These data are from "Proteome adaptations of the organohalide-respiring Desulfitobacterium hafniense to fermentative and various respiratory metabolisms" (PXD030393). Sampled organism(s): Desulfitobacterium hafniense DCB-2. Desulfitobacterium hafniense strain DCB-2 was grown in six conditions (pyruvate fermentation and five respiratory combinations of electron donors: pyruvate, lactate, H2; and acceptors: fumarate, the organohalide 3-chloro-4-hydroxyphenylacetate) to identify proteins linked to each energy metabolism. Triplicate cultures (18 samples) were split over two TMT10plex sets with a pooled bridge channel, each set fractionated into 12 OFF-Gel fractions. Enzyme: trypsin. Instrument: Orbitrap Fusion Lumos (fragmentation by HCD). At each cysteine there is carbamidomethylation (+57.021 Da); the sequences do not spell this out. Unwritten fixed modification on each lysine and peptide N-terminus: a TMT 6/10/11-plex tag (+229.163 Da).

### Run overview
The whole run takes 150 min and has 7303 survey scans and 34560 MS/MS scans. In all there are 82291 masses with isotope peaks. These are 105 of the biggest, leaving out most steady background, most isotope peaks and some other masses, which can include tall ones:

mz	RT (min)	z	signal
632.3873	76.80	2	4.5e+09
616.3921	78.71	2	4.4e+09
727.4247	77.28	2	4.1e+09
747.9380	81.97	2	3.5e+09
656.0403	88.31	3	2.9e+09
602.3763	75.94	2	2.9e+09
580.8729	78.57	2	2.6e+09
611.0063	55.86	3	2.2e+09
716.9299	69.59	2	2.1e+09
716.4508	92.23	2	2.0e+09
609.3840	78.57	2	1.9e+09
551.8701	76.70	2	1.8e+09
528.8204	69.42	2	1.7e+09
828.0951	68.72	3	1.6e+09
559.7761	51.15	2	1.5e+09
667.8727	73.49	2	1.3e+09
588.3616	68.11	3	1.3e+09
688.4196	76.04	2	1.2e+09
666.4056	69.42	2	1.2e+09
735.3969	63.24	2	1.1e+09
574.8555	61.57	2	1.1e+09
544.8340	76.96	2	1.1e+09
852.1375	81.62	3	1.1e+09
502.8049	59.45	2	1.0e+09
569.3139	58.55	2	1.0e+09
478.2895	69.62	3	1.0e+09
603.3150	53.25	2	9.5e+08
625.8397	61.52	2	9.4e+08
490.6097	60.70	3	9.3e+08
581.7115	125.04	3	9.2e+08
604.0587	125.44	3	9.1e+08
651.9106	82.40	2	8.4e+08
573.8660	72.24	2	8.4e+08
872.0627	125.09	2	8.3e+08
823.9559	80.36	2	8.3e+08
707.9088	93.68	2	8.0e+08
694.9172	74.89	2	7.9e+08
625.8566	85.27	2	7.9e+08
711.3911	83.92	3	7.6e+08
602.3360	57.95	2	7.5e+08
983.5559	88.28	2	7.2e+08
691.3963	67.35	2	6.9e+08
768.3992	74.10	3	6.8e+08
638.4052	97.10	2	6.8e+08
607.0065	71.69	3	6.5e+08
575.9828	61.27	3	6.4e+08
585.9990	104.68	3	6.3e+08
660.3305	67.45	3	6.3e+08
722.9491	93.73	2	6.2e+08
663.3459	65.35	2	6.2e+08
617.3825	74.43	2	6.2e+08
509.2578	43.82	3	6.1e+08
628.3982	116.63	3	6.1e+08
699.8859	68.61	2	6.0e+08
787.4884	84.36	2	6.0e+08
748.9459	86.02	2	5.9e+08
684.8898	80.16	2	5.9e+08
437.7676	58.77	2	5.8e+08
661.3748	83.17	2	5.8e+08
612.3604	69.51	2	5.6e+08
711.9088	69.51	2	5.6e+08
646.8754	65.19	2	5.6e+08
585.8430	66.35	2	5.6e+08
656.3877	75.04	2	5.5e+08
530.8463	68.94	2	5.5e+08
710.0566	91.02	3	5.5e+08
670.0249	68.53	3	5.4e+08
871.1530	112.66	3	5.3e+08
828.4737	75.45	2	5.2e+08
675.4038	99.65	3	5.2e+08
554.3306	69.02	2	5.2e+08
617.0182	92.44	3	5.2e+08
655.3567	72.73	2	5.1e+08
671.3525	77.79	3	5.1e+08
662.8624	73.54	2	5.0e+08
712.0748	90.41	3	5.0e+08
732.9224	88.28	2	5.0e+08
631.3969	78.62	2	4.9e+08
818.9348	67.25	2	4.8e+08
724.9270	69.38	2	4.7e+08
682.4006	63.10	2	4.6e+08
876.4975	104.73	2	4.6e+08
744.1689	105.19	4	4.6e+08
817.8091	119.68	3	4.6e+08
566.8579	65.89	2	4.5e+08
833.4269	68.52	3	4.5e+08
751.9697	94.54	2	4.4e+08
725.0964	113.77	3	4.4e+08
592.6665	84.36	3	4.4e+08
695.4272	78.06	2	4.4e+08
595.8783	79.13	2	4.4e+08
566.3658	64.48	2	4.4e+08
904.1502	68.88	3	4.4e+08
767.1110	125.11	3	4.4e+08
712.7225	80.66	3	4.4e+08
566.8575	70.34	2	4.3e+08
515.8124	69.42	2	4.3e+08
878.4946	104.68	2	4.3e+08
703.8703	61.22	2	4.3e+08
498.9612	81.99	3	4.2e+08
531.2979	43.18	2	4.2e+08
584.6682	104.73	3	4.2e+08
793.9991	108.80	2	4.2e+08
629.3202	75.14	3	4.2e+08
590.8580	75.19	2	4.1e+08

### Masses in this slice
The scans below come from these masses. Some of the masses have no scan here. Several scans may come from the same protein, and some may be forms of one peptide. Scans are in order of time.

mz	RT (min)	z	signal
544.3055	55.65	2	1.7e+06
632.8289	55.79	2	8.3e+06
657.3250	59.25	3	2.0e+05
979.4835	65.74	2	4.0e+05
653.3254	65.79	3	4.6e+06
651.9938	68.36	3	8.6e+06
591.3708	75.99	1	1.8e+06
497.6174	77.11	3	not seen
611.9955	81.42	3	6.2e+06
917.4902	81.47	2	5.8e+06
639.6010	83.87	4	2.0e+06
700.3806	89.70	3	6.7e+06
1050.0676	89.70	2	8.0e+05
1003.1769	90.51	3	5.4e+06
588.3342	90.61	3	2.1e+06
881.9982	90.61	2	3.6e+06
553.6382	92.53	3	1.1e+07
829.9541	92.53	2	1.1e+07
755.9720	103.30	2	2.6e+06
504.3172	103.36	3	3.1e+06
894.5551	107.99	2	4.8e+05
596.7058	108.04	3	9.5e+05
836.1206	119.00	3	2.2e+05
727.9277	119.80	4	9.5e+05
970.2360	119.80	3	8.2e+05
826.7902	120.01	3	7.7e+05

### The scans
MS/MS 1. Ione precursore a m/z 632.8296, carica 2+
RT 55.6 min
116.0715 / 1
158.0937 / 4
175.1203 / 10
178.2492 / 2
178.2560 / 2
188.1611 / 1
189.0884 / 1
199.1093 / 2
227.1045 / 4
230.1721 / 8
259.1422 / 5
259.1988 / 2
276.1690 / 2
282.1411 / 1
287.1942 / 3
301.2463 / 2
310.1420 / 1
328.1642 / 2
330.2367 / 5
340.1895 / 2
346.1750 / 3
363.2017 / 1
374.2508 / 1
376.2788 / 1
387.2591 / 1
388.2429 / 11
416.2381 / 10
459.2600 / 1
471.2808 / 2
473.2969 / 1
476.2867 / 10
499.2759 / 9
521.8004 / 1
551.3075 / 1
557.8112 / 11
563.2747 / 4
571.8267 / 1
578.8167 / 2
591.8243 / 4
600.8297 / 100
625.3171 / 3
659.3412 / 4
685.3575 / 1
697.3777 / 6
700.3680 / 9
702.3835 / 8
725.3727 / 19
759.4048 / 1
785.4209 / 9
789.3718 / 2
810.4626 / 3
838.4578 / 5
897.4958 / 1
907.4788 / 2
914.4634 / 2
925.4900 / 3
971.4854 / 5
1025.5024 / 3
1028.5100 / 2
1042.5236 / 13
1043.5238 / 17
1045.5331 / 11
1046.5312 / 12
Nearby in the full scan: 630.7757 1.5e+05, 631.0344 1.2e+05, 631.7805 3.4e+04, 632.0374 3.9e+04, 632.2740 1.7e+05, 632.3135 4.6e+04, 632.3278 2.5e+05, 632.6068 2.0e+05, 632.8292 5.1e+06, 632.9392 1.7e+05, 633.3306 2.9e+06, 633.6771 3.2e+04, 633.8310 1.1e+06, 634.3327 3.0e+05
Shortlist:
1. GEM[Oxidation]PELSTR	very strong
Assigned peaks: 158.09 y1-NH3, 175.12 y1, 230.17 intact tag, 259.14 y2-NH3, 259.20 a1, 276.17 y2, 287.19 b1, 340.19 int PEL, 346.18 y3-NH3, 363.20 y3, 388.24 a2, 416.24 b2, 459.26 y4-NH3, 476.29 y4, 499.28 b3-CH4SO, 563.27 b3, 600.83 precursor-CH4SO(2+), 685.36 y6-NH3, 702.38 y6, 725.37 b5-CH4SO, 785.42 y7-CH4SO, 789.37 b5, 838.46 b6-CH4SO, 914.46 y8-CH4SO, 925.49 b7-CH4SO, 971.49 b7-H2O

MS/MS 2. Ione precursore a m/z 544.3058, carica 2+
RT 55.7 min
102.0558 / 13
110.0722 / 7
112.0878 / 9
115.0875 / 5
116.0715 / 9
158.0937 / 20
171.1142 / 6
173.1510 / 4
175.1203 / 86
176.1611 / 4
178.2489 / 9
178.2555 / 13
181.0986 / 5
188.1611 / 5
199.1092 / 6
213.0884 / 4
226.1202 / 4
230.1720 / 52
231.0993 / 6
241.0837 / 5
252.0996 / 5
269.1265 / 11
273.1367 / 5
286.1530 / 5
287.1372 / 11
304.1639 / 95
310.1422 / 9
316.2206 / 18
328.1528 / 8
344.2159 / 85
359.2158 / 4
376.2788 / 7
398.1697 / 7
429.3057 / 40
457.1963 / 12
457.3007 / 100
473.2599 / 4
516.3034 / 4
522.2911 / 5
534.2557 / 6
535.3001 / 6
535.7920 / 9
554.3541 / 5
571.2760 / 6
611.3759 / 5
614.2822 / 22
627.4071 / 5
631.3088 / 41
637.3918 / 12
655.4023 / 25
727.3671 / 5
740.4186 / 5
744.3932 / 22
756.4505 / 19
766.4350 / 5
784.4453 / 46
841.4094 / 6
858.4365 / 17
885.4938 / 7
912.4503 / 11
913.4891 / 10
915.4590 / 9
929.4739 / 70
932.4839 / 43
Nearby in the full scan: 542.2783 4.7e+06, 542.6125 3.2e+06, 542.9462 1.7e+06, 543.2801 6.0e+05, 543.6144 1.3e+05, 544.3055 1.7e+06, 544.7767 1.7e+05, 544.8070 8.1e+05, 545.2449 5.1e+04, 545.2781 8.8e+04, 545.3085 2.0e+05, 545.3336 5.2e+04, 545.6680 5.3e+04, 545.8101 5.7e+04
Shortlist:
1. NLPTEER	very strong
Assigned peaks: 102.06 immonium E, 112.09 immonium R-NH3, 158.09 y1-NH3, 171.11 int PT-CO, 175.12 y1, 181.10 int PT-H2O, 199.11 int PT, 213.09 int TE-H2O, 230.17 intact tag, 231.10 int TE, 286.15 y2-H2O, 287.14 y2-NH3, 304.16 y2, 310.14 int PTE-H2O, 316.22 a1, 328.15 int PTE, 344.22 b1, 429.31 a2, 457.20 int PTEE, 457.30 b2, 534.26 y4, 535.30 precursor-H2O(2+), 535.79 precursor-NH3(2+), 554.35 b3, 614.28 y5-NH3, 627.41 a4, 631.31 y5, 637.39 b4-H2O, 655.40 b4, 727.37 y6-NH3, 744.39 y6, 756.45 a5, 766.44 b5-H2O, 784.45 b5, 885.49 a6, 913.49 b6

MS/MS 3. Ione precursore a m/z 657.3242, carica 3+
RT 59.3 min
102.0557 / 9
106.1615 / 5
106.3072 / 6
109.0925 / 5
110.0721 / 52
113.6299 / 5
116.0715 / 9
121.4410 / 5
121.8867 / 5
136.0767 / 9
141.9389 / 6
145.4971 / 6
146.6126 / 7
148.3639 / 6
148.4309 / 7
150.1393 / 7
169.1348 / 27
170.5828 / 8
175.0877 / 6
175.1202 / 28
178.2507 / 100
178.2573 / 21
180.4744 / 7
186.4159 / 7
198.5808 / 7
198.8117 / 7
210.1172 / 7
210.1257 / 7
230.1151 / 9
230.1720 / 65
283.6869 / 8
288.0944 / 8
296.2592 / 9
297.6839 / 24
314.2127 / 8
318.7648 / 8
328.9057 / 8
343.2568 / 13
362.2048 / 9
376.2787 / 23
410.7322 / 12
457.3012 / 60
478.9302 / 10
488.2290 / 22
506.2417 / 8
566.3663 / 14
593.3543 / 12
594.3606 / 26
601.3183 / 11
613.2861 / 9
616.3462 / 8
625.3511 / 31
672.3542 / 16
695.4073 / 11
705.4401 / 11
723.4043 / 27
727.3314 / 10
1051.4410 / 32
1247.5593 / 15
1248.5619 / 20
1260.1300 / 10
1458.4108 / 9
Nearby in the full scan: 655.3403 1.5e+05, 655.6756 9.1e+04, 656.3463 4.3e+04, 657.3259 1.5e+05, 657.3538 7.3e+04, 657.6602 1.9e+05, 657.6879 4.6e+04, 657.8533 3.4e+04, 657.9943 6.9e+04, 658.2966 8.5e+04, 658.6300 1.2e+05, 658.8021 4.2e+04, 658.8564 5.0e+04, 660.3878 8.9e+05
Shortlist:
1. INHEPVSAEEEW[Oxidation]ER	moderate
Assigned peaks: 102.06 immonium E, 110.07 immonium H, 175.12 y1, 230.17 intact tag, 297.68 b3(2+), 343.26 b1, 362.20 b4(2+), 410.73 b5(2+), 457.30 b2, 488.23 y3-H2O, 506.24 y3, 566.37 a3, 594.36 b3, 613.29 int PVSAEE, 695.41 a4, 723.40 b4, 1051.44 y8, 1247.56 y10, 1248.56 y10 isotope

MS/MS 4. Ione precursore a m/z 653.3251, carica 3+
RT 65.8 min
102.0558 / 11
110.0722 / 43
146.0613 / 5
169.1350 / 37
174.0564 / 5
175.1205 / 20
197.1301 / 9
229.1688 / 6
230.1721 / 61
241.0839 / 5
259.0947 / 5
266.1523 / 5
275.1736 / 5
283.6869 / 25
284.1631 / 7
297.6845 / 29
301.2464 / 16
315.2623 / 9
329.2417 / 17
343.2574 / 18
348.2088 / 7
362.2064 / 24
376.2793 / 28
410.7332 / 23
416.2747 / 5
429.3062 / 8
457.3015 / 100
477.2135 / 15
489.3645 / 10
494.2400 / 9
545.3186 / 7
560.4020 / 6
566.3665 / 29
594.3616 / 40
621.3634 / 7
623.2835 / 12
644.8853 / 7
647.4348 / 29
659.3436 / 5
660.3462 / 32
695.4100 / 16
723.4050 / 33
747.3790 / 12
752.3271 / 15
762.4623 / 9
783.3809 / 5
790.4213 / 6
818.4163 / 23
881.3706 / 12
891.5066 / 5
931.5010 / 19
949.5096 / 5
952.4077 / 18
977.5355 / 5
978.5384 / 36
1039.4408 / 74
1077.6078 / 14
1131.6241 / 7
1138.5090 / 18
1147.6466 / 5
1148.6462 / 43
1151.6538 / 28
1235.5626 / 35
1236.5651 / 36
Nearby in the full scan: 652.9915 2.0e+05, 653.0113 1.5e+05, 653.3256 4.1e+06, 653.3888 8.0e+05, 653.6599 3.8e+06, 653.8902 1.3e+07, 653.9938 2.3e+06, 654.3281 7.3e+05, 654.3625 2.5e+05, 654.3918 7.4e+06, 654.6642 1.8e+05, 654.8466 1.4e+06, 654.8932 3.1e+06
Shortlist:
1. INHEPVSAEEEW[Trp->Kynurenin]ER	strong
Assigned peaks: 102.06 immonium E, 110.07 immonium H, 169.14 int PV-CO, 175.12 y1, 197.13 int PV, 230.17 intact tag, 241.08 int EE-H2O, 259.09 int EE, 266.15 int PVS-H2O, 284.16 int PVS, 297.68 b3(2+), 315.26 a1, 343.26 b1, 362.21 b4(2+), 410.73 b5(2+), 429.31 a2, 457.30 b2, 477.21 y3-NH3, 494.24 y3, 566.37 a3, 594.36 b3, 623.28 y4, 659.34 b10-H2O(2+), 695.41 a4, 723.41 b4, 752.33 y5, 881.37 y6, 952.41 y7, 1039.44 y8, 1077.61 b8, 1138.51 y9, 1235.56 y10, 1236.57 y10 isotope

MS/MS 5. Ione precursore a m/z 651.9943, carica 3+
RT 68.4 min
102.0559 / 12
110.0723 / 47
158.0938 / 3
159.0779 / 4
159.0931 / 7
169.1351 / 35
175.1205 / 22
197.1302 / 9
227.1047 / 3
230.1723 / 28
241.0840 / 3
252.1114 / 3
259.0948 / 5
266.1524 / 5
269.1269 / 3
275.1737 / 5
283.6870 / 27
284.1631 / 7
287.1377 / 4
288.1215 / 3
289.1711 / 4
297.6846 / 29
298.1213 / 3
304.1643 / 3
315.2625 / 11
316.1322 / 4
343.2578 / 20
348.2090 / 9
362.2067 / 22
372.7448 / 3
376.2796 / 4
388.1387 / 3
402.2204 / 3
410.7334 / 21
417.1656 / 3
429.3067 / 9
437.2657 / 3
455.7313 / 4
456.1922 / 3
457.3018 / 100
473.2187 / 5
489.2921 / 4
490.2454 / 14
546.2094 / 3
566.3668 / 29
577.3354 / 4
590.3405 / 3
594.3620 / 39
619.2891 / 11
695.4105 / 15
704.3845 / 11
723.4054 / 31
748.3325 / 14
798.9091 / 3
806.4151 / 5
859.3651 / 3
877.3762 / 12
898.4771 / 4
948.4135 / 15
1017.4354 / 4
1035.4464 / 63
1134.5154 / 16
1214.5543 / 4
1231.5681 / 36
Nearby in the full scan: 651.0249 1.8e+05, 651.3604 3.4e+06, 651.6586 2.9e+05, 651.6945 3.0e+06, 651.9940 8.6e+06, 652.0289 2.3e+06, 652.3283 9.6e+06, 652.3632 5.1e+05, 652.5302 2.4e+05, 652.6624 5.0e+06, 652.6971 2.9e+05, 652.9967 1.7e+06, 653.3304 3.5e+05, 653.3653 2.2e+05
Compared with scan 4, the neutral mass is about 3.99 Da lighter. Recurring here: scan 4's b1, b2, b3, b3(2+), b4, b4(2+), b5(2+) and y1. Moved by the same mass: scan 4's y3 to 490.25, y4 to 619.29, y5 to 748.33, y6 to 877.38, y7 to 948.41.
Shortlist:
1. INHEPVSAEEEWER	very strong
Assigned peaks: 102.06 immonium E, 110.07 immonium H, 158.09 y1-NH3, 159.08 int SA, 159.09 immonium W, 169.14 int PV-CO, 175.12 y1, 197.13 int PV, 227.10 int EP, 230.17 intact tag, 241.08 int EE-H2O, 252.11 int NH, 259.09 int EE, 266.15 int PVS-H2O, 284.16 int PVS, 287.14 y2-NH3, 288.12 int SAE, 289.17 b3-NH3(2+), 297.68 b3(2+), 298.12 int EW-H2O, 304.16 y2, 315.26 a1, 316.13 int EW, 343.26 b1, 362.21 b4(2+), 388.14 int EEE, 402.22 b5-NH3(2+), 410.73 b5(2+), 417.17 int SAEE, 429.31 a2, 457.30 b2, 473.22 y3-NH3, 490.25 y3, 566.37 a3, 577.34 b3-NH3, 594.36 b3, 619.29 y4, 695.41 a4, 723.41 b4, 748.33 y5, 859.37 y6-H2O, 877.38 y6, 948.41 y7, 1017.44 y8-H2O, 1035.45 y8, 1134.52 y9, 1214.55 y10-NH3, 1231.57 y10

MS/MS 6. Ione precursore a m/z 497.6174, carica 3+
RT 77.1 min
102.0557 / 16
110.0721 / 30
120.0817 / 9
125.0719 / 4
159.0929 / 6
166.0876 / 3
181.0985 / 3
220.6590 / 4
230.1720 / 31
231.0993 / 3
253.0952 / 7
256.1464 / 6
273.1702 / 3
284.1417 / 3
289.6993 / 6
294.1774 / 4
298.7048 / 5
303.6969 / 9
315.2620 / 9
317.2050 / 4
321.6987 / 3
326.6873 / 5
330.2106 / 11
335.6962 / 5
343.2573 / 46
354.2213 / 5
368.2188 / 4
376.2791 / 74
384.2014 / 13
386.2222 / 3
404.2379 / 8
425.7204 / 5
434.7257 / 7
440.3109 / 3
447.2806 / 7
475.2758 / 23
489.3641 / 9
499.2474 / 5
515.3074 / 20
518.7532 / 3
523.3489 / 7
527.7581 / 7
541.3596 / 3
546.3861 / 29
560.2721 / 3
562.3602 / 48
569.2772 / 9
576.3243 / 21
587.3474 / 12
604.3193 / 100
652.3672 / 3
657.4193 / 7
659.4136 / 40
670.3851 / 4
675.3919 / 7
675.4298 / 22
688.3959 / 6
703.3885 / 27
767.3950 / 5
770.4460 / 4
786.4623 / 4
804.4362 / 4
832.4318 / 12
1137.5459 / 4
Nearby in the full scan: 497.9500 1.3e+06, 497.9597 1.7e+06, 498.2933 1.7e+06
Shortlist:
1. SSAEVEPWK	very strong
Assigned peaks: 102.06 immonium E, 159.09 immonium W, 230.17 intact tag, 256.15 int PW-CO, 273.17 y2-NH3(2+), 284.14 int PW, 317.21 b1, 321.70 y3-NH3(2+), 330.21 y3(2+), 376.28 y1, 404.24 b2, 447.28 a3, 475.28 b3, 562.36 y2, 576.32 a4, 604.32 b4, 659.41 y3, 675.39 a5, 703.39 b5, 770.45 y4-H2O, 804.44 a6, 832.43 b6

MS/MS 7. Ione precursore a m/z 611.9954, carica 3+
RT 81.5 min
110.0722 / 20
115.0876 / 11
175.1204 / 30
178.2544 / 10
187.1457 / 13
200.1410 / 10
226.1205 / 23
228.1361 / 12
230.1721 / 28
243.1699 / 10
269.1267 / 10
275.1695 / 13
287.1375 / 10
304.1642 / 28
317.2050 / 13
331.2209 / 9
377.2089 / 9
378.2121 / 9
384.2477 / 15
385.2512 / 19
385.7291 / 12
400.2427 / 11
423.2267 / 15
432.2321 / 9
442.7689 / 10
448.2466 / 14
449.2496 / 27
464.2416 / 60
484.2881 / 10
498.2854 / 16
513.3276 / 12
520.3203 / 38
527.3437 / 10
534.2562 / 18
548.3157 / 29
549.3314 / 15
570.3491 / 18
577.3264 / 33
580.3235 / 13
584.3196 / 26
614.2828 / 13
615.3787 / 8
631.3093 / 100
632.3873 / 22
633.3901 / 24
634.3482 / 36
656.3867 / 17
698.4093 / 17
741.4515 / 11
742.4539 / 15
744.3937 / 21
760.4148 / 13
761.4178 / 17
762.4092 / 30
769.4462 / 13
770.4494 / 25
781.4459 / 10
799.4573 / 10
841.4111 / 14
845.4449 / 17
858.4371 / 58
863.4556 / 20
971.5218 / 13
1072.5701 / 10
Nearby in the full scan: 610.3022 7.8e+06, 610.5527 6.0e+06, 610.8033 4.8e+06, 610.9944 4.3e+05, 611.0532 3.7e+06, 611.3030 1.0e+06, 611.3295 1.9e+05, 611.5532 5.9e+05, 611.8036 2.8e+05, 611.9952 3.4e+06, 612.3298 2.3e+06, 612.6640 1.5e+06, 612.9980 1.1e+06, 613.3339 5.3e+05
Against scan 2, this peptide measures about 746.37 Da heavier. Shared peaks include scan 2's y1, y2, y4, y5 and y6.
Shortlist:
1. SM[Oxidation]IGQTLNLPTEER	very strong
Assigned peaks: 175.12 y1, 200.14 int LN-CO, 228.14 int LN, 230.17 intact tag, 287.14 y2-NH3, 304.16 y2, 317.21 b1, 400.24 b2-CH4SO, 464.24 b2, 513.33 b3-CH4SO, 534.26 y4, 549.33 a3, 570.35 b4-CH4SO, 577.33 b3, 614.28 y5-NH3, 631.31 y5, 634.35 b4, 698.41 b5-CH4SO, 744.39 y6, 762.41 b5, 799.46 b6-CH4SO, 841.41 y7-NH3, 845.44 b6-H2O, 858.44 y7, 863.46 b6, 971.52 y8, 1072.57 y9

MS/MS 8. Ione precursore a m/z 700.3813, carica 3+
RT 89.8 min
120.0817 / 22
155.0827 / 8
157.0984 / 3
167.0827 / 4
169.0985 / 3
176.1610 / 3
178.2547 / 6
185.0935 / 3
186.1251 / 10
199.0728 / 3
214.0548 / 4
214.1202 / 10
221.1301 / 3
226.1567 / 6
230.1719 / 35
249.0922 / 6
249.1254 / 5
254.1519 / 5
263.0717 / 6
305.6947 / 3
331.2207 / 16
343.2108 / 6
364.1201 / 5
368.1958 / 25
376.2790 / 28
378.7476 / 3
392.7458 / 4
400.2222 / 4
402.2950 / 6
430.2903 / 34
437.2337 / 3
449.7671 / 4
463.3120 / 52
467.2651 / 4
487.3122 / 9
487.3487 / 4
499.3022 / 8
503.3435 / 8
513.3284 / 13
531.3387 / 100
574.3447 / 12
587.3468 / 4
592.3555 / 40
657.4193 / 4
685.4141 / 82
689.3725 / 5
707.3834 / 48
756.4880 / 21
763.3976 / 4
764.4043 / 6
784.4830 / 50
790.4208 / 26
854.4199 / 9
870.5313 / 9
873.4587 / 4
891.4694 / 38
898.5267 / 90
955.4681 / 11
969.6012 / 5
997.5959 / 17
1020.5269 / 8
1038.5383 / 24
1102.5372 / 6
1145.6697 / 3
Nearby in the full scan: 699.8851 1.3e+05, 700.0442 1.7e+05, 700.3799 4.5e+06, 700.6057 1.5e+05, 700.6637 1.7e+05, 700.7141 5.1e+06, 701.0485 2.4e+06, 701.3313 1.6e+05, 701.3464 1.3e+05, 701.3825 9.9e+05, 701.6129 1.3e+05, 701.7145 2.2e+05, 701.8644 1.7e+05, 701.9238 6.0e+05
Shortlist:
1. TVTPGVNVFTM[Oxidation]DESK	very strong
Assigned peaks: 120.08 immonium F, 155.08 int PG, 157.10 int GV, 186.13 int VN-CO, 214.12 int VN, 221.13 int FT-CO, 230.17 intact tag, 249.09 int TM[Oxidation], 249.13 int FT, 254.15 int PGV, 263.07 int M[Oxidation]D, 331.22 b1, 364.12 int TM[Oxidation]D, 368.20 int PGVN, 376.28 y1, 402.30 a2, 430.29 b2, 463.31 y2, 467.27 int PGVNV, 503.34 a3, 513.33 b3-H2O, 531.34 b3, 574.34 y3-H2O, 592.36 y3, 657.42 a5, 685.41 b5, 689.37 y4-H2O, 707.38 y4, 756.49 a6, 784.48 b6, 790.42 y5-CH4SO, 854.42 y5, 870.53 a7, 891.47 y6-CH4SO, 898.53 b7, 955.47 y6, 969.60 a8, 997.60 b8, 1038.54 y7-CH4SO, 1102.54 y7

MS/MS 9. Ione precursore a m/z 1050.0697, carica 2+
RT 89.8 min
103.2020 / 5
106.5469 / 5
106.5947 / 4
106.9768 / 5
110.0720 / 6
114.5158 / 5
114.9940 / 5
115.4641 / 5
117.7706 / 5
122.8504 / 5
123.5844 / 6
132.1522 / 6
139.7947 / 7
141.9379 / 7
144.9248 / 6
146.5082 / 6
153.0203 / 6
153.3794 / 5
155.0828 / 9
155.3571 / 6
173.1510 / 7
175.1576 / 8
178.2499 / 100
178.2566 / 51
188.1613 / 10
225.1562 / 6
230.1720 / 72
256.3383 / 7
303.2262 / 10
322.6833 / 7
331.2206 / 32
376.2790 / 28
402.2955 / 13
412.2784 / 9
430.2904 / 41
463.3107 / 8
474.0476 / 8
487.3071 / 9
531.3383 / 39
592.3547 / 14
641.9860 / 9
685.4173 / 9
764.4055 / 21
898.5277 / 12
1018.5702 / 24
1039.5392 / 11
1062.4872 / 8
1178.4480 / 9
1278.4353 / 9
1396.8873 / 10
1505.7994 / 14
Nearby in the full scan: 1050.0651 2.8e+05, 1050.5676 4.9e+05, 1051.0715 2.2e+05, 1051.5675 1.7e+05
The same neutral mass as scan 8, in a different charge state and at about the same time. Shared peaks include scan 8's b1, b2, b3, b5, b7, y1, y2 and y3.
Shortlist:
1. TVTPGVNVFTM[Oxidation]DESK	very strong
Assigned peaks: 230.17 intact tag, 303.23 a1, 331.22 b1, 376.28 y1, 402.30 a2, 412.28 b2-H2O, 430.29 b2, 463.31 y2, 531.34 b3, 592.35 y3, 685.42 b5, 898.53 b7

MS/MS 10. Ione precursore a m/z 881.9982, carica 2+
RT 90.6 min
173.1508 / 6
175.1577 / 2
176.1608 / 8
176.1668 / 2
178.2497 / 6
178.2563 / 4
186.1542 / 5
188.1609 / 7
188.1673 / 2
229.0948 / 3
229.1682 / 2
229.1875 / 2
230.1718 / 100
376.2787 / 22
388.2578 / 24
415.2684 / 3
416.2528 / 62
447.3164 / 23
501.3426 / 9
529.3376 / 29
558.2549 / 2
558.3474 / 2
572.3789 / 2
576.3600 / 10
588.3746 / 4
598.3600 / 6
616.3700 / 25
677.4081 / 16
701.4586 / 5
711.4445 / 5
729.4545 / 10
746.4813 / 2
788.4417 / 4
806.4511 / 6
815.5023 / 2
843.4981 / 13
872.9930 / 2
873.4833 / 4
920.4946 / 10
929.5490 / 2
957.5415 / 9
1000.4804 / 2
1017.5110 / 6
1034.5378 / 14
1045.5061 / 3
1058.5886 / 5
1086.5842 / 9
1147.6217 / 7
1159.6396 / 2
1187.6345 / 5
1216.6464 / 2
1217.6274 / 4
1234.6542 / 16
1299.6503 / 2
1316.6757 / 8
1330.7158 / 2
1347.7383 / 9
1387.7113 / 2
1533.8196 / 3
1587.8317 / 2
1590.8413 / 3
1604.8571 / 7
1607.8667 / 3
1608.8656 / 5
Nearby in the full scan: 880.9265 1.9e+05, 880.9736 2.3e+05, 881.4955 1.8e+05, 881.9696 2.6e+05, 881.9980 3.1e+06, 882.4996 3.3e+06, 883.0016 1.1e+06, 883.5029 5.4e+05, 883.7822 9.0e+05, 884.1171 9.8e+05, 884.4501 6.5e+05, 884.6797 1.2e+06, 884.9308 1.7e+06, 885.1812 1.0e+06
Shortlist:
1. WISLNNETEAK	very strong
Assigned peaks: 229.09 int NN, 230.17 intact tag, 376.28 y1, 388.26 a1, 416.25 b1, 447.32 y2, 501.34 a2, 529.34 b2, 558.35 y3-H2O, 576.36 y3, 588.37 a3, 598.36 b3-H2O, 616.37 b3, 677.41 y4, 701.46 a4, 711.44 b4-H2O, 729.45 b4, 788.44 y5-H2O, 806.45 y5, 815.50 a5, 843.50 b5, 872.99 precursor-H2O(2+), 873.48 precursor-NH3(2+), 920.49 y6, 929.55 a6, 957.54 b6, 1017.51 y7-NH3, 1034.54 y7, 1058.59 a7, 1086.58 b7, 1147.62 y8, 1159.64 a8, 1187.63 b8, 1216.65 y9-H2O, 1217.63 y9-NH3, 1234.65 y9, 1299.65 b9-NH3, 1316.68 b9, 1330.72 y10-NH3, 1347.74 y10, 1387.71 b10

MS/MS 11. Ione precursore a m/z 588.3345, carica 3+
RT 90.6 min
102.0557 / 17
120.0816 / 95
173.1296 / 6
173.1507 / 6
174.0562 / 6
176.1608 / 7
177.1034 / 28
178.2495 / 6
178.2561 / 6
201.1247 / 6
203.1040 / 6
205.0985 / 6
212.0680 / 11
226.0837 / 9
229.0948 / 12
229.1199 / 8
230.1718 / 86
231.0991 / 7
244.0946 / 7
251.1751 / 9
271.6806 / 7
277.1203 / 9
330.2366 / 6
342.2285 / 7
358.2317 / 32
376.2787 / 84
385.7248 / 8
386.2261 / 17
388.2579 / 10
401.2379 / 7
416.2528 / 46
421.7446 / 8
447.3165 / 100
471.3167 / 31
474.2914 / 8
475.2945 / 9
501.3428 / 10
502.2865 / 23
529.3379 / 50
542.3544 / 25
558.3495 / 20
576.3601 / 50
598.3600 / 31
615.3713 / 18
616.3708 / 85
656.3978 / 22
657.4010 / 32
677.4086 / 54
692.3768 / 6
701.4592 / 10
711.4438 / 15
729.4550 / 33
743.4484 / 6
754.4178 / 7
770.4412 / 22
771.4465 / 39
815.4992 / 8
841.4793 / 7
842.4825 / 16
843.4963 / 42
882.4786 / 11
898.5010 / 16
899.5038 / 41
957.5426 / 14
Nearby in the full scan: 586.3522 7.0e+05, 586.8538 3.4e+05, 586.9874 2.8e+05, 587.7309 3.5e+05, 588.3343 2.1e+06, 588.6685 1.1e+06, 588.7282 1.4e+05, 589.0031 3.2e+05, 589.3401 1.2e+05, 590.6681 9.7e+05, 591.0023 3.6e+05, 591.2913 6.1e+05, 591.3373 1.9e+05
Same neutral mass as scan 10, in a different charge state and at about the same time. Recurring here: that scan's b3, b4, b5, b6, y1, y2, y3 and y4.
Shortlist:
1. WISLNNETEAK	very strong
Assigned peaks: 102.06 immonium E, 173.13 int IS-CO, 201.12 int IS, 203.10 int ET-CO, 226.08 int NE-H2O, 229.09 int NN, 230.17 intact tag, 231.10 int ET, 244.09 int NE, 376.28 y1, 388.26 a1, 416.25 b1, 447.32 y2, 501.34 a2, 529.34 b2, 558.35 y3-H2O, 576.36 y3, 598.36 b3-H2O, 616.37 b3, 677.41 y4, 701.46 a4, 711.44 b4-H2O, 729.46 b4, 815.50 a5, 843.50 b5, 957.54 b6

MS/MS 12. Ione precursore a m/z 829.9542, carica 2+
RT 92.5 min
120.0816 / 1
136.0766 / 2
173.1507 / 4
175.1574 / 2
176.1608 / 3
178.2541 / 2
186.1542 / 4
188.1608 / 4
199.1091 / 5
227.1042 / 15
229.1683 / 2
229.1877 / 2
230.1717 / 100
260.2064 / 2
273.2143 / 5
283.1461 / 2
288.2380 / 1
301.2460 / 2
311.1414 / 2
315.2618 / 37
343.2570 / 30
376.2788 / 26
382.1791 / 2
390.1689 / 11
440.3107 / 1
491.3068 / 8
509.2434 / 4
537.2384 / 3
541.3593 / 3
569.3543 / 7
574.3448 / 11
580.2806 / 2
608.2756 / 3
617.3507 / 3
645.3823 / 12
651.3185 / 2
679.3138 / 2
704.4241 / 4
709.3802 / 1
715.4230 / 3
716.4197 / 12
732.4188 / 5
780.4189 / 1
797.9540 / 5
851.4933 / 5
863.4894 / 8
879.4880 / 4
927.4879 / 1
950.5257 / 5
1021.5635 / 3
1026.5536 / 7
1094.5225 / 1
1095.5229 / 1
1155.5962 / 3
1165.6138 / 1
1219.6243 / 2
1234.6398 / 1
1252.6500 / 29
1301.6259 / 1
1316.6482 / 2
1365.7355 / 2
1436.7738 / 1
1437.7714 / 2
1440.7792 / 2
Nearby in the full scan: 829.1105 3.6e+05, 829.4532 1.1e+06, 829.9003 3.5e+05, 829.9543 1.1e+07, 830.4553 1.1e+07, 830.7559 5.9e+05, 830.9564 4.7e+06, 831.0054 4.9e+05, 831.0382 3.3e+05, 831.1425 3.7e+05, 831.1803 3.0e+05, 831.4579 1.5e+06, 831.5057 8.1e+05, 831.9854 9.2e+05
Shortlist:
1. IPEYFAAM[Oxidation]DK	very strong
Assigned peaks: 120.08 immonium F, 136.08 immonium Y, 230.17 intact tag, 315.26 a1, 343.26 b1, 376.28 y1, 382.18 int YFA, 390.17 int PEY, 440.31 b2, 491.31 y2, 537.24 int PEYF, 541.36 a3, 569.35 b3, 574.34 y3-CH4SO, 608.28 int PEYFA, 645.38 y4-CH4SO, 679.31 int PEYFAA, 704.42 a4, 709.38 y4, 716.42 y5-CH4SO, 732.42 b4, 780.42 y5, 797.95 precursor-CH4SO(2+), 851.49 a5, 863.49 y6-CH4SO, 879.49 b5, 927.49 y6, 950.53 b6, 1021.56 b7, 1026.55 y7-CH4SO, 1155.60 y8-CH4SO, 1219.62 b9-CH4SO, 1252.65 y9-CH4SO, 1316.65 y9

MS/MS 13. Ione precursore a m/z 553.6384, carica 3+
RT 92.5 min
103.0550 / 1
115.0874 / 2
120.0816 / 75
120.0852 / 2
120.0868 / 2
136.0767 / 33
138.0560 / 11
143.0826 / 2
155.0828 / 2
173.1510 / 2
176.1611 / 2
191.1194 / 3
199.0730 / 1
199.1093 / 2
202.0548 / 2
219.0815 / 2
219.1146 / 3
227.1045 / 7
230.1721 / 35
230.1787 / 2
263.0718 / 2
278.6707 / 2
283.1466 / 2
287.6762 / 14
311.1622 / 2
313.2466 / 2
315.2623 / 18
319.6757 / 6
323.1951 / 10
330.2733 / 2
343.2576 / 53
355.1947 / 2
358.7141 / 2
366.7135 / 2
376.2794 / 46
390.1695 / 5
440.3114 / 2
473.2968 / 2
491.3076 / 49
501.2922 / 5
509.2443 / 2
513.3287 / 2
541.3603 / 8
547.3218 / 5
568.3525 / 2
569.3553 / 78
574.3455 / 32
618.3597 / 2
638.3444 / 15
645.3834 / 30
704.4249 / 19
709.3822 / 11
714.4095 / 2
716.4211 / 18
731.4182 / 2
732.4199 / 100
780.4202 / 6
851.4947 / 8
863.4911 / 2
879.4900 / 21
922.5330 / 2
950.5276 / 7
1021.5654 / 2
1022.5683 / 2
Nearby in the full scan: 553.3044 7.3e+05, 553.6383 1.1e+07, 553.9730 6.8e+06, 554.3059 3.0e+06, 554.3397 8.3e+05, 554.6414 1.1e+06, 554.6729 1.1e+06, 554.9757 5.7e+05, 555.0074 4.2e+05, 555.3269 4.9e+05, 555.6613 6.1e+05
The same neutral mass as scan 12, at another charge and at about the same time. The peaks in common include scan 12's b4, b5, b6, b7, y1, y2, y4 and y5.
Shortlist:
1. IPEYFAAM[Oxidation]DK	very strong
Assigned peaks: 115.09 int AA-CO, 120.08 immonium F, 136.08 immonium Y, 143.08 int AA, 191.12 int FA-CO, 199.11 int PE-CO, 219.08 int AM[Oxidation], 219.11 int FA, 227.10 int PE, 230.17 intact tag, 263.07 int M[Oxidation]D, 287.68 y3-CH4SO(2+), 311.16 y3-NH3(2+), 315.26 a1, 319.68 y3(2+), 323.20 y4-CH4SO(2+), 343.26 b1, 355.19 y4(2+), 376.28 y1, 390.17 int PEY, 440.31 b2, 473.30 y2-H2O, 491.31 y2, 541.36 a3, 569.36 b3, 574.35 y3-CH4SO, 638.34 y3, 645.38 y4-CH4SO, 704.42 a4, 709.38 y4, 714.41 b4-H2O, 716.42 y5-CH4SO, 732.42 b4, 780.42 y5, 851.49 a5, 863.49 y6-CH4SO, 879.49 b5, 922.53 a6, 950.53 b6, 1021.57 b7, 1022.57 b7 isotope

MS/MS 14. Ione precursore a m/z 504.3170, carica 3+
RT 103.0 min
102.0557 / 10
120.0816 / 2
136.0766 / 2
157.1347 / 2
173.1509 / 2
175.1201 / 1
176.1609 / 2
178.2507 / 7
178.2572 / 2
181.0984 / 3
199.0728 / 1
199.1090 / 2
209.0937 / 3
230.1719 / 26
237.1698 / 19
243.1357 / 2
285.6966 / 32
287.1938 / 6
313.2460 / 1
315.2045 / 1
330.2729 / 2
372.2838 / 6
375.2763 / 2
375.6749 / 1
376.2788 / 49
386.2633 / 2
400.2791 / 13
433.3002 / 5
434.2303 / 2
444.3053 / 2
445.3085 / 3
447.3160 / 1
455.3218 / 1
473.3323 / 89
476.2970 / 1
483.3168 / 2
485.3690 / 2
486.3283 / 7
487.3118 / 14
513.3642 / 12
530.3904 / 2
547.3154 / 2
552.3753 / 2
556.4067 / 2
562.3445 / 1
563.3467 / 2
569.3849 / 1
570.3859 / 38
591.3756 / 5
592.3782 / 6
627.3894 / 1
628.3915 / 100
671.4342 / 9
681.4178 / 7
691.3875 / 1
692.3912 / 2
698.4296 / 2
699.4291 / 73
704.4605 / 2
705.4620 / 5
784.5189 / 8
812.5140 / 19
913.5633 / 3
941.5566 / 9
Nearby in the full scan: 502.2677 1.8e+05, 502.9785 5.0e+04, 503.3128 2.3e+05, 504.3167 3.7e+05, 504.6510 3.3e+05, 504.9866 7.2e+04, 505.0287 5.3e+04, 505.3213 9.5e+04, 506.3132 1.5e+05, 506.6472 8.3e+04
Shortlist:
1. GLLDALEPPK	very strong
Assigned peaks: 102.06 immonium E, 230.17 intact tag, 237.17 y2(2+), 243.14 int LE, 285.70 y3(2+), 287.19 b1, 372.28 a2, 376.28 y1, 400.28 b2, 455.32 y2-H2O, 473.33 y2, 485.37 a3, 513.36 b3, 552.38 y3-H2O, 570.39 y3, 628.39 b4, 671.43 a5, 681.42 b5-H2O, 699.43 b5, 784.52 a6, 812.51 b6, 913.56 a7, 941.56 b7

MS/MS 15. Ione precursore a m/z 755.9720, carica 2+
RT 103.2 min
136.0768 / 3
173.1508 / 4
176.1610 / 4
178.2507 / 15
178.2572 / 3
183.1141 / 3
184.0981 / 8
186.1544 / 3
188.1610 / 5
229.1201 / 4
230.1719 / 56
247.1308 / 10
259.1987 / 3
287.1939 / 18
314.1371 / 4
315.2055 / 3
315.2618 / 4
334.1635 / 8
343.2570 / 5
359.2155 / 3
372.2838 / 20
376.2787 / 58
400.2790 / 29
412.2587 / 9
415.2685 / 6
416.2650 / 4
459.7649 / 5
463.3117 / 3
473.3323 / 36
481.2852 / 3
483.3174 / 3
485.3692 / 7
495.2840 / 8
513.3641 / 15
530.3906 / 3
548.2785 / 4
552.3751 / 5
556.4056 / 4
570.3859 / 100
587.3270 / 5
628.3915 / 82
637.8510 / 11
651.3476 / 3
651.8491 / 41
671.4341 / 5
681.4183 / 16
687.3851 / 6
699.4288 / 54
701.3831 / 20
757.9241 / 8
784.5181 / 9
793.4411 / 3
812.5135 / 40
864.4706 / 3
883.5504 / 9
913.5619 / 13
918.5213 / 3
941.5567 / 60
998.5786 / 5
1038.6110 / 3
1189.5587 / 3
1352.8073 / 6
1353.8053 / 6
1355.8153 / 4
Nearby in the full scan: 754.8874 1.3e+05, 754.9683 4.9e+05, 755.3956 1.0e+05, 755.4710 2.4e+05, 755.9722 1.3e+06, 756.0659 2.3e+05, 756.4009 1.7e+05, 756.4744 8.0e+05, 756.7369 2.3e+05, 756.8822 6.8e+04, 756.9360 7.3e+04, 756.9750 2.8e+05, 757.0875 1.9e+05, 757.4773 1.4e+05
The same neutral mass as scan 14, at another charge and at about the same time. Recurring here: scan 14's b3, b4, b5, b6, b7, y1, y2 and y3.
Shortlist:
1. GLLDALEPPK	very strong
Assigned peaks: 229.12 int LD, 230.17 intact tag, 259.20 a1, 287.19 b1, 372.28 a2, 376.28 y1, 400.28 b2, 473.33 y2, 485.37 a3, 513.36 b3, 552.38 y3-H2O, 570.39 y3, 628.39 b4, 671.43 a5, 681.42 b5-H2O, 699.43 b5, 784.52 a6, 812.51 b6, 883.55 y6, 913.56 a7, 941.56 b7, 998.58 y7, 1038.61 b8

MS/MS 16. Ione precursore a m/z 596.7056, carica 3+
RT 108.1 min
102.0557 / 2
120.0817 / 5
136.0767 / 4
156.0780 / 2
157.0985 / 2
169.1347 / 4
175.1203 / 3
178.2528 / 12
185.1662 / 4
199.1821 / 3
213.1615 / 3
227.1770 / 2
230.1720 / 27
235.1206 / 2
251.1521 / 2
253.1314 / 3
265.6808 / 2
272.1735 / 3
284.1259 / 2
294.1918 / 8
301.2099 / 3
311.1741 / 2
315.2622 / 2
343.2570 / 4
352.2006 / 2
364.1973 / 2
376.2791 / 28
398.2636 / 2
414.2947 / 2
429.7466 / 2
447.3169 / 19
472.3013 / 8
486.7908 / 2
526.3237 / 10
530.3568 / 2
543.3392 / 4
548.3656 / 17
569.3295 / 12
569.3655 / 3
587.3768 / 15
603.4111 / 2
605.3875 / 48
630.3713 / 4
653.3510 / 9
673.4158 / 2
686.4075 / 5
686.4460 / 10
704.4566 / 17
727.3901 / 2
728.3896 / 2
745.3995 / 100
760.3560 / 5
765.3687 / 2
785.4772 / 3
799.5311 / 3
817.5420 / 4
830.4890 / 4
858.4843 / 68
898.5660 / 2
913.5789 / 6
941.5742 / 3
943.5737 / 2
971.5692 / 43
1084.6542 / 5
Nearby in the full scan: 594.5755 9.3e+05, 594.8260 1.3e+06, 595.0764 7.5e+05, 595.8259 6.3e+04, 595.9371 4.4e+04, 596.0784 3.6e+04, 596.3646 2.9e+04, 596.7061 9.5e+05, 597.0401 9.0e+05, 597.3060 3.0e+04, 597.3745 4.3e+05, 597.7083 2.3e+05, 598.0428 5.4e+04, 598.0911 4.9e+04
Shortlist:
1. IEASDILLVGTAK	very strong
Assigned peaks: 102.06 immonium E, 157.10 int VG, 185.17 int LV-CO, 199.18 int IL-CO, 213.16 int LV, 227.18 int IL, 230.17 intact tag, 265.68 y3-H2O(2+), 294.19 y4-H2O(2+), 315.26 a1, 343.26 b1, 376.28 y1, 447.32 y2, 472.30 b2, 530.36 y3-H2O, 543.34 b3, 548.37 y3, 587.38 y4-H2O, 605.39 y4, 630.37 b4, 686.45 y5-H2O, 704.46 y5, 727.39 b5-H2O, 745.40 b5, 799.53 y6-H2O, 817.54 y6, 830.49 a6, 858.48 b6, 943.57 a7, 971.57 b7, 1084.65 b8

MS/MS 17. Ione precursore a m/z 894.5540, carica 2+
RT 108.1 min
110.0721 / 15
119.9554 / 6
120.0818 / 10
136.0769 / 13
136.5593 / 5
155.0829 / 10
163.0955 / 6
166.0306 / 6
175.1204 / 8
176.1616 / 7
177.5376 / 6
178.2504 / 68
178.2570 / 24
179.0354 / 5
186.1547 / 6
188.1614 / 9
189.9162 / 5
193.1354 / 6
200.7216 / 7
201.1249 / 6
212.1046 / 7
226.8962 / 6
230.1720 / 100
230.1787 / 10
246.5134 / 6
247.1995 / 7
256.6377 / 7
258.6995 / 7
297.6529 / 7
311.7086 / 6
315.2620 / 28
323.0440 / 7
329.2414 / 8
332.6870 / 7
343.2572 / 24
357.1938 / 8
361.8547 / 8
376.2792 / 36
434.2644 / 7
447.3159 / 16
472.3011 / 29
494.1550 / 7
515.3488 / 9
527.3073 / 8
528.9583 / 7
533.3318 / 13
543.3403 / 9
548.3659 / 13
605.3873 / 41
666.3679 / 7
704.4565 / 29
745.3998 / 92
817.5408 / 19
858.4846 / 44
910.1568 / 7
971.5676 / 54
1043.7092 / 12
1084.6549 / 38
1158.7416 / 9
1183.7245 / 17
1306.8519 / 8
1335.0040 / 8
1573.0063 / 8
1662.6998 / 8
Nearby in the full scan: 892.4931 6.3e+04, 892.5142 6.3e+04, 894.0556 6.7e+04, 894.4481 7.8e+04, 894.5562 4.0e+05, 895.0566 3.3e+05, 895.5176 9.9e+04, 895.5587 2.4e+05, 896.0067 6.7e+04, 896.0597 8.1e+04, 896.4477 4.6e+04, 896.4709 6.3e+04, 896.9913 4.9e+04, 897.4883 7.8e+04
Same neutral mass as scan 16, in a different charge state and at about the same time. The peaks in common include scan 16's b7, b8, y1, y2, y3, y4, y5 and y6.
Shortlist:
1. IEASDILLVGTAK	very strong
Assigned peaks: 230.17 intact tag, 315.26 a1, 343.26 b1, 376.28 y1, 447.32 y2, 472.30 b2, 515.35 a3, 543.34 b3, 548.37 y3, 605.39 y4, 704.46 y5, 745.40 b5, 817.54 y6, 858.48 b6, 971.57 b7, 1043.71 y8, 1084.65 b8, 1158.74 y9, 1183.72 b9

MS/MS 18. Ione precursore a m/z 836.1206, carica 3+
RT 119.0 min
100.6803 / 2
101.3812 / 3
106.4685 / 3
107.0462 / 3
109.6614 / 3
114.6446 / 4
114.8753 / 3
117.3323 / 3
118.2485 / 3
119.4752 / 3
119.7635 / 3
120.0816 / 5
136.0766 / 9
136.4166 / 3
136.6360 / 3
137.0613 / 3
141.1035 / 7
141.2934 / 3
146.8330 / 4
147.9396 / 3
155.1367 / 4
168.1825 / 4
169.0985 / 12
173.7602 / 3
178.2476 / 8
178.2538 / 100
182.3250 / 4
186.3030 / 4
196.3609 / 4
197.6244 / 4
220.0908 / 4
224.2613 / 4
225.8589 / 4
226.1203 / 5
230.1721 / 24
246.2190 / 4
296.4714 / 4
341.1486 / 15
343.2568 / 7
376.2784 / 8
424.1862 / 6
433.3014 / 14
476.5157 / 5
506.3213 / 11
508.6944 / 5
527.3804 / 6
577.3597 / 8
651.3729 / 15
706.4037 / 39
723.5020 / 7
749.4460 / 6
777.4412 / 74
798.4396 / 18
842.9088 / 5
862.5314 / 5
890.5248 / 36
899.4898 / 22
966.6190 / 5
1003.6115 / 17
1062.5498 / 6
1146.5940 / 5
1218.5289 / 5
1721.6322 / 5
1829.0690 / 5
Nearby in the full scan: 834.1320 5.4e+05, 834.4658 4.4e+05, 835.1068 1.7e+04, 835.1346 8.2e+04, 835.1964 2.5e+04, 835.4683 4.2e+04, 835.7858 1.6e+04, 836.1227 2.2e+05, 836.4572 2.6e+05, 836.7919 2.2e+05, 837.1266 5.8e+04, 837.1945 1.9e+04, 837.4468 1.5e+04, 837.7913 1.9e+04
Shortlist:
1. LYAEAILPAGDTYTFW[Dioxidation]GK	strong
Assigned peaks: 120.08 immonium F, 136.08 immonium Y, 141.10 int PA-CO, 169.10 int PA, 226.12 int PAG, 230.17 intact tag, 341.15 int PAGD, 343.26 b1, 376.28 y1, 433.30 y2, 506.32 b2, 577.36 b3, 651.37 y3, 706.40 b4, 749.45 a5, 777.44 b5, 798.44 y4, 862.53 a6, 890.52 b6, 899.49 y5, 1003.61 b7, 1062.55 y6

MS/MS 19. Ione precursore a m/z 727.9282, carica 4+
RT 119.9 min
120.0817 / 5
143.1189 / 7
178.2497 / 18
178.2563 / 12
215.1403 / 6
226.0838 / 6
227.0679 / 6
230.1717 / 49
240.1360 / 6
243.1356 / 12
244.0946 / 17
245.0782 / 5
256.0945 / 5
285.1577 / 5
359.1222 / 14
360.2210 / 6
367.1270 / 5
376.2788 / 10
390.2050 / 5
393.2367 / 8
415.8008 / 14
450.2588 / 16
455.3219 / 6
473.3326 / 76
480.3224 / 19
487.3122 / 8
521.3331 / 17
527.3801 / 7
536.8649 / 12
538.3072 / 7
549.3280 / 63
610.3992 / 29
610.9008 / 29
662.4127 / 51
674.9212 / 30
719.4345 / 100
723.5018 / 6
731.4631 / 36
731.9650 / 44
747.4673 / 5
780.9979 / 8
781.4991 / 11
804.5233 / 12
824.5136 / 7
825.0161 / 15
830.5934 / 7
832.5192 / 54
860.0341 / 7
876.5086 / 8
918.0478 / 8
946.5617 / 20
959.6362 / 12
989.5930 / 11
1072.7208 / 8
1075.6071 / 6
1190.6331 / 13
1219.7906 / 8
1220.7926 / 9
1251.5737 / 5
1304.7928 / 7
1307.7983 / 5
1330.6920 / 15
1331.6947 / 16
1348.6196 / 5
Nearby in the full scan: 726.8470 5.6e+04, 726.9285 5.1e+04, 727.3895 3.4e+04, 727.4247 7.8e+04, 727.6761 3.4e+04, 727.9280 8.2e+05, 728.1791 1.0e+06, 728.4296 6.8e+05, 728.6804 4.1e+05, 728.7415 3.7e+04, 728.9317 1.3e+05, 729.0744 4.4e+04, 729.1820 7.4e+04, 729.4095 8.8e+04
Shortlist:
1. YGVLGLNEDASVLEFIEKPK	very strong
Assigned peaks: 120.08 immonium F, 215.14 int LE-CO, 226.08 int NE-H2O, 227.07 int ED-H2O, 230.17 intact tag, 243.14 int LE, 244.09 int NE, 245.08 int ED, 285.16 int GLN, 359.12 int NED, 376.28 y1, 390.21 int LEF, 393.24 b1, 415.80 y3(2+), 450.26 b2, 455.32 y2-H2O, 473.33 y2, 480.32 y4(2+), 487.31 int EK, 521.33 a3, 536.86 y5(2+), 549.33 b3, 610.40 y6(2+), 610.90 y6(2+) isotope, 662.41 b4, 674.92 y7(2+), 719.43 b5, 731.46 y8(2+), 731.97 y8(2+) isotope, 747.47 int FIEK, 781.00 y9(2+), 781.50 y9(2+) isotope, 804.52 a6, 824.51 y10(2+), 830.59 y3, 832.52 b6, 860.03 y11(2+), 946.56 b7, 959.64 y4, 1072.72 y5, 1075.61 b8, 1190.63 b9, 1219.79 y6, 1220.79 y6 isotope, 1330.69 b11-H2O, 1331.69 b11-H2O isotope

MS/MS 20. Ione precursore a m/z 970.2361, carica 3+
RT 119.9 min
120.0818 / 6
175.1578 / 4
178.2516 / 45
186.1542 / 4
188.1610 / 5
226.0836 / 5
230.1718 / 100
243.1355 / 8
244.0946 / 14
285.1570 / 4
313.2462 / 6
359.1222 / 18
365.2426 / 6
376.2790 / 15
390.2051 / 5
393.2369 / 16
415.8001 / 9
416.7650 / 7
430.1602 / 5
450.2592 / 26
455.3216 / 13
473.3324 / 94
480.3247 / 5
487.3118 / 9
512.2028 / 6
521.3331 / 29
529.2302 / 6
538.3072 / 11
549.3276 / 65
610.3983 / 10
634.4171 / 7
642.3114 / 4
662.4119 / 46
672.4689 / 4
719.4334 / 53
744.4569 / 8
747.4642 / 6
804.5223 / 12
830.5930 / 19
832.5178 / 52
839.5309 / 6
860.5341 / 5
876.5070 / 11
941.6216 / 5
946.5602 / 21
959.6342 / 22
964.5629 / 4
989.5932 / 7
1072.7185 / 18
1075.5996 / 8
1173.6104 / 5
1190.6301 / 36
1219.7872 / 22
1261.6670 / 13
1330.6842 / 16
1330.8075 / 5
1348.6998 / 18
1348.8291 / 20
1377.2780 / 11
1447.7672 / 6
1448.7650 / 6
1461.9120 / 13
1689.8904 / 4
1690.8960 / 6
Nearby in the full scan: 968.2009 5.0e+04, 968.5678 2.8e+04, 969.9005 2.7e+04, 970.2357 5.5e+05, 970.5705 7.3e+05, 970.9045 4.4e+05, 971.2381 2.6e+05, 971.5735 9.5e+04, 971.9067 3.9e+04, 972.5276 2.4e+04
Same neutral mass as scan 19, at another charge and at about the same time. Recurring here: that scan's y2, y3, y3(2+), y4, y4(2+), y5, y6 and y6(2+).
Shortlist:
1. YGVLGLNEDASVLEFIEKPK	very strong
Assigned peaks: 120.08 immonium F, 226.08 int NE-H2O, 230.17 intact tag, 243.14 int LE, 244.09 int NE, 285.16 int GLN, 359.12 int NED, 365.24 a1, 376.28 y1, 390.21 int LEF, 393.24 b1, 415.80 y3(2+), 430.16 int NEDA, 450.26 b2, 455.32 y2-H2O, 473.33 y2, 480.32 y4(2+), 487.31 int EK, 521.33 a3, 549.33 b3, 610.40 y6(2+), 634.42 a4, 662.41 b4, 719.43 b5, 747.46 int FIEK, 804.52 a6, 830.59 y3, 832.52 b6, 941.62 y4-H2O, 946.56 b7, 959.63 y4, 964.56 precursor-NH3(3+), 1072.72 y5, 1075.60 b8, 1173.61 b9-NH3, 1190.63 b9, 1219.79 y6, 1261.67 b10, 1330.68 b11-H2O, 1330.81 y7-H2O, 1348.70 b11, 1348.83 y7, 1447.77 b12, 1448.77 b12 isotope, 1461.91 y8, 1689.89 b14, 1690.90 b14 isotope

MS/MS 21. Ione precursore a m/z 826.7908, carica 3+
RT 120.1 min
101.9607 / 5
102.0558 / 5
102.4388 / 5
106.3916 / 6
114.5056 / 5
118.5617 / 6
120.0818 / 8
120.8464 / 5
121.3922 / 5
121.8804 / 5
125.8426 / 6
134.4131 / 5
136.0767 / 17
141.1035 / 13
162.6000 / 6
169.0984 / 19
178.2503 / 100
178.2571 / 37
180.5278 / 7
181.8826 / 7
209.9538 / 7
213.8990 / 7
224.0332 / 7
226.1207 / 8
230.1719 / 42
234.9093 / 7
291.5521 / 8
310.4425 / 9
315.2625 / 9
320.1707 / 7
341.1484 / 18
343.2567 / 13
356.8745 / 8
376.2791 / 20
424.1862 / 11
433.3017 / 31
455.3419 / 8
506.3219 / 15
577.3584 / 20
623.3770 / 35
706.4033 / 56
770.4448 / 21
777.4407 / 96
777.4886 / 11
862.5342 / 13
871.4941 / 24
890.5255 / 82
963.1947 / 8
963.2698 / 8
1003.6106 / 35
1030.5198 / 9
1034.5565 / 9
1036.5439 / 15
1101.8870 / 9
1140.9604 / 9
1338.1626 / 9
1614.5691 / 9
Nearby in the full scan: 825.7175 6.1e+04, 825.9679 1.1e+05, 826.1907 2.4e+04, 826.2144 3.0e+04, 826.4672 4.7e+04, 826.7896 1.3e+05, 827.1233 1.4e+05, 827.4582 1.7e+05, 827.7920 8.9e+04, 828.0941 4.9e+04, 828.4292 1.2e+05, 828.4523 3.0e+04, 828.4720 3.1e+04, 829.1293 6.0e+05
Against scan 18, this peptide measures about 27.99 Da lighter. Shared peaks include that scan's b2, b3, b4, b5, b6, b7, y1 and y2. Moved by the same mass: that scan's y3 to 623.38, y4 to 770.44, y5 to 871.49, y6 to 1034.56.
Shortlist:
1. LYAEAILPAGDTYTFW[Trp->Kynurenin]GK	strong
Assigned peaks: 102.06 immonium E, 120.08 immonium F, 136.08 immonium Y, 141.10 int PA-CO, 169.10 int PA, 226.12 int PAG, 230.17 intact tag, 315.26 a1, 341.15 int PAGD, 343.26 b1, 376.28 y1, 433.30 y2, 506.32 b2, 577.36 b3, 623.38 y3, 706.40 b4, 770.44 y4, 777.44 b5, 862.53 a6, 871.49 y5, 890.53 b6, 1003.61 b7, 1034.56 y6

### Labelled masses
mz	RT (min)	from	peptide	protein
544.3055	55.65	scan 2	NLPTEER	Dihydropteroate synthase (B8FZD6)
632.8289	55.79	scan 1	GEM[Oxidation]PELSTR	Meso-diaminopimelate D-dehydrogenase (B8FZH2)
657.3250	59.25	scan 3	INHEPVSAEEEW[Oxidation]ER (uncertain)	Dihydropteroate synthase (B8FZD6), if the peptide is right
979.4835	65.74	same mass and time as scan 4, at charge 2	INHEPVSAEEEW[Trp->Kynurenin]ER	Dihydropteroate synthase (B8FZD6)
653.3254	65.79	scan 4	INHEPVSAEEEW[Trp->Kynurenin]ER	Dihydropteroate synthase (B8FZD6)
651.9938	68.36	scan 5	INHEPVSAEEEWER	Dihydropteroate synthase (B8FZD6)
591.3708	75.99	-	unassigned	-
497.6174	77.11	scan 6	SSAEVEPWK	Glucose-1-phosphate cytidylyltransferase (B8FTV2)
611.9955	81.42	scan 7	SM[Oxidation]IGQTLNLPTEER	Dihydropteroate synthase (B8FZD6)
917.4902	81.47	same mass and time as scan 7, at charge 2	SM[Oxidation]IGQTLNLPTEER	Dihydropteroate synthase (B8FZD6)
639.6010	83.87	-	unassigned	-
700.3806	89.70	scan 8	TVTPGVNVFTM[Oxidation]DESK	Meso-diaminopimelate D-dehydrogenase (B8FZH2)
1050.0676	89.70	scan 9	TVTPGVNVFTM[Oxidation]DESK	Meso-diaminopimelate D-dehydrogenase (B8FZH2)
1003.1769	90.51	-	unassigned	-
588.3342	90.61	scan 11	WISLNNETEAK	Dihydropteroate synthase (B8FZD6)
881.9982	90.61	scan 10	WISLNNETEAK	Dihydropteroate synthase (B8FZD6)
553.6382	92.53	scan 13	IPEYFAAM[Oxidation]DK	Meso-diaminopimelate D-dehydrogenase (B8FZH2)
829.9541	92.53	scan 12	IPEYFAAM[Oxidation]DK	Meso-diaminopimelate D-dehydrogenase (B8FZH2)
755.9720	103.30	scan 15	GLLDALEPPK	Dihydropteroate synthase (B8FZD6)
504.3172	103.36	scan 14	GLLDALEPPK	Dihydropteroate synthase (B8FZD6)
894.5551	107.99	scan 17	IEASDILLVGTAK	Dihydropteroate synthase (B8FZD6)
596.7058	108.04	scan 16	IEASDILLVGTAK	Dihydropteroate synthase (B8FZD6)
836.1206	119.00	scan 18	LYAEAILPAGDTYTFW[Dioxidation]GK	Meso-diaminopimelate D-dehydrogenase (B8FZH2)
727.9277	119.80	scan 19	YGVLGLNEDASVLEFIEKPK	Glucose-1-phosphate cytidylyltransferase (B8FTV2)
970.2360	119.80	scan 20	YGVLGLNEDASVLEFIEKPK	Glucose-1-phosphate cytidylyltransferase (B8FTV2)
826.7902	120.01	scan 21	LYAEAILPAGDTYTFW[Trp->Kynurenin]GK	Meso-diaminopimelate D-dehydrogenase (B8FZH2)

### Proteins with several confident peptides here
- Scans 1, 8, 9, 12, 13, 18 and 21: 4 peptides of Meso-diaminopimelate D-dehydrogenase (Dhaf_0187, B8FZH2). These scans cover residues 44-58, 100-109, 134-151 and 187-195 of its 329 residues.
- Scans 2, 4, 5, 7, 10, 11, 14, 15, 16 and 17: 6 peptides of Dihydropteroate synthase (Dhaf_0151, B8FZD6). These scans cover residues 8-18, 78-90, 115-124, 190-203 and 345-358 of its 407 residues. Scan 3 may belong here too.
- Scans 6, 19 and 20: 2 peptides of Glucose-1-phosphate cytidylyltransferase (Dhaf_4187, B8FTV2). These scans cover residues 87-95 and 161-180 of its 258 residues.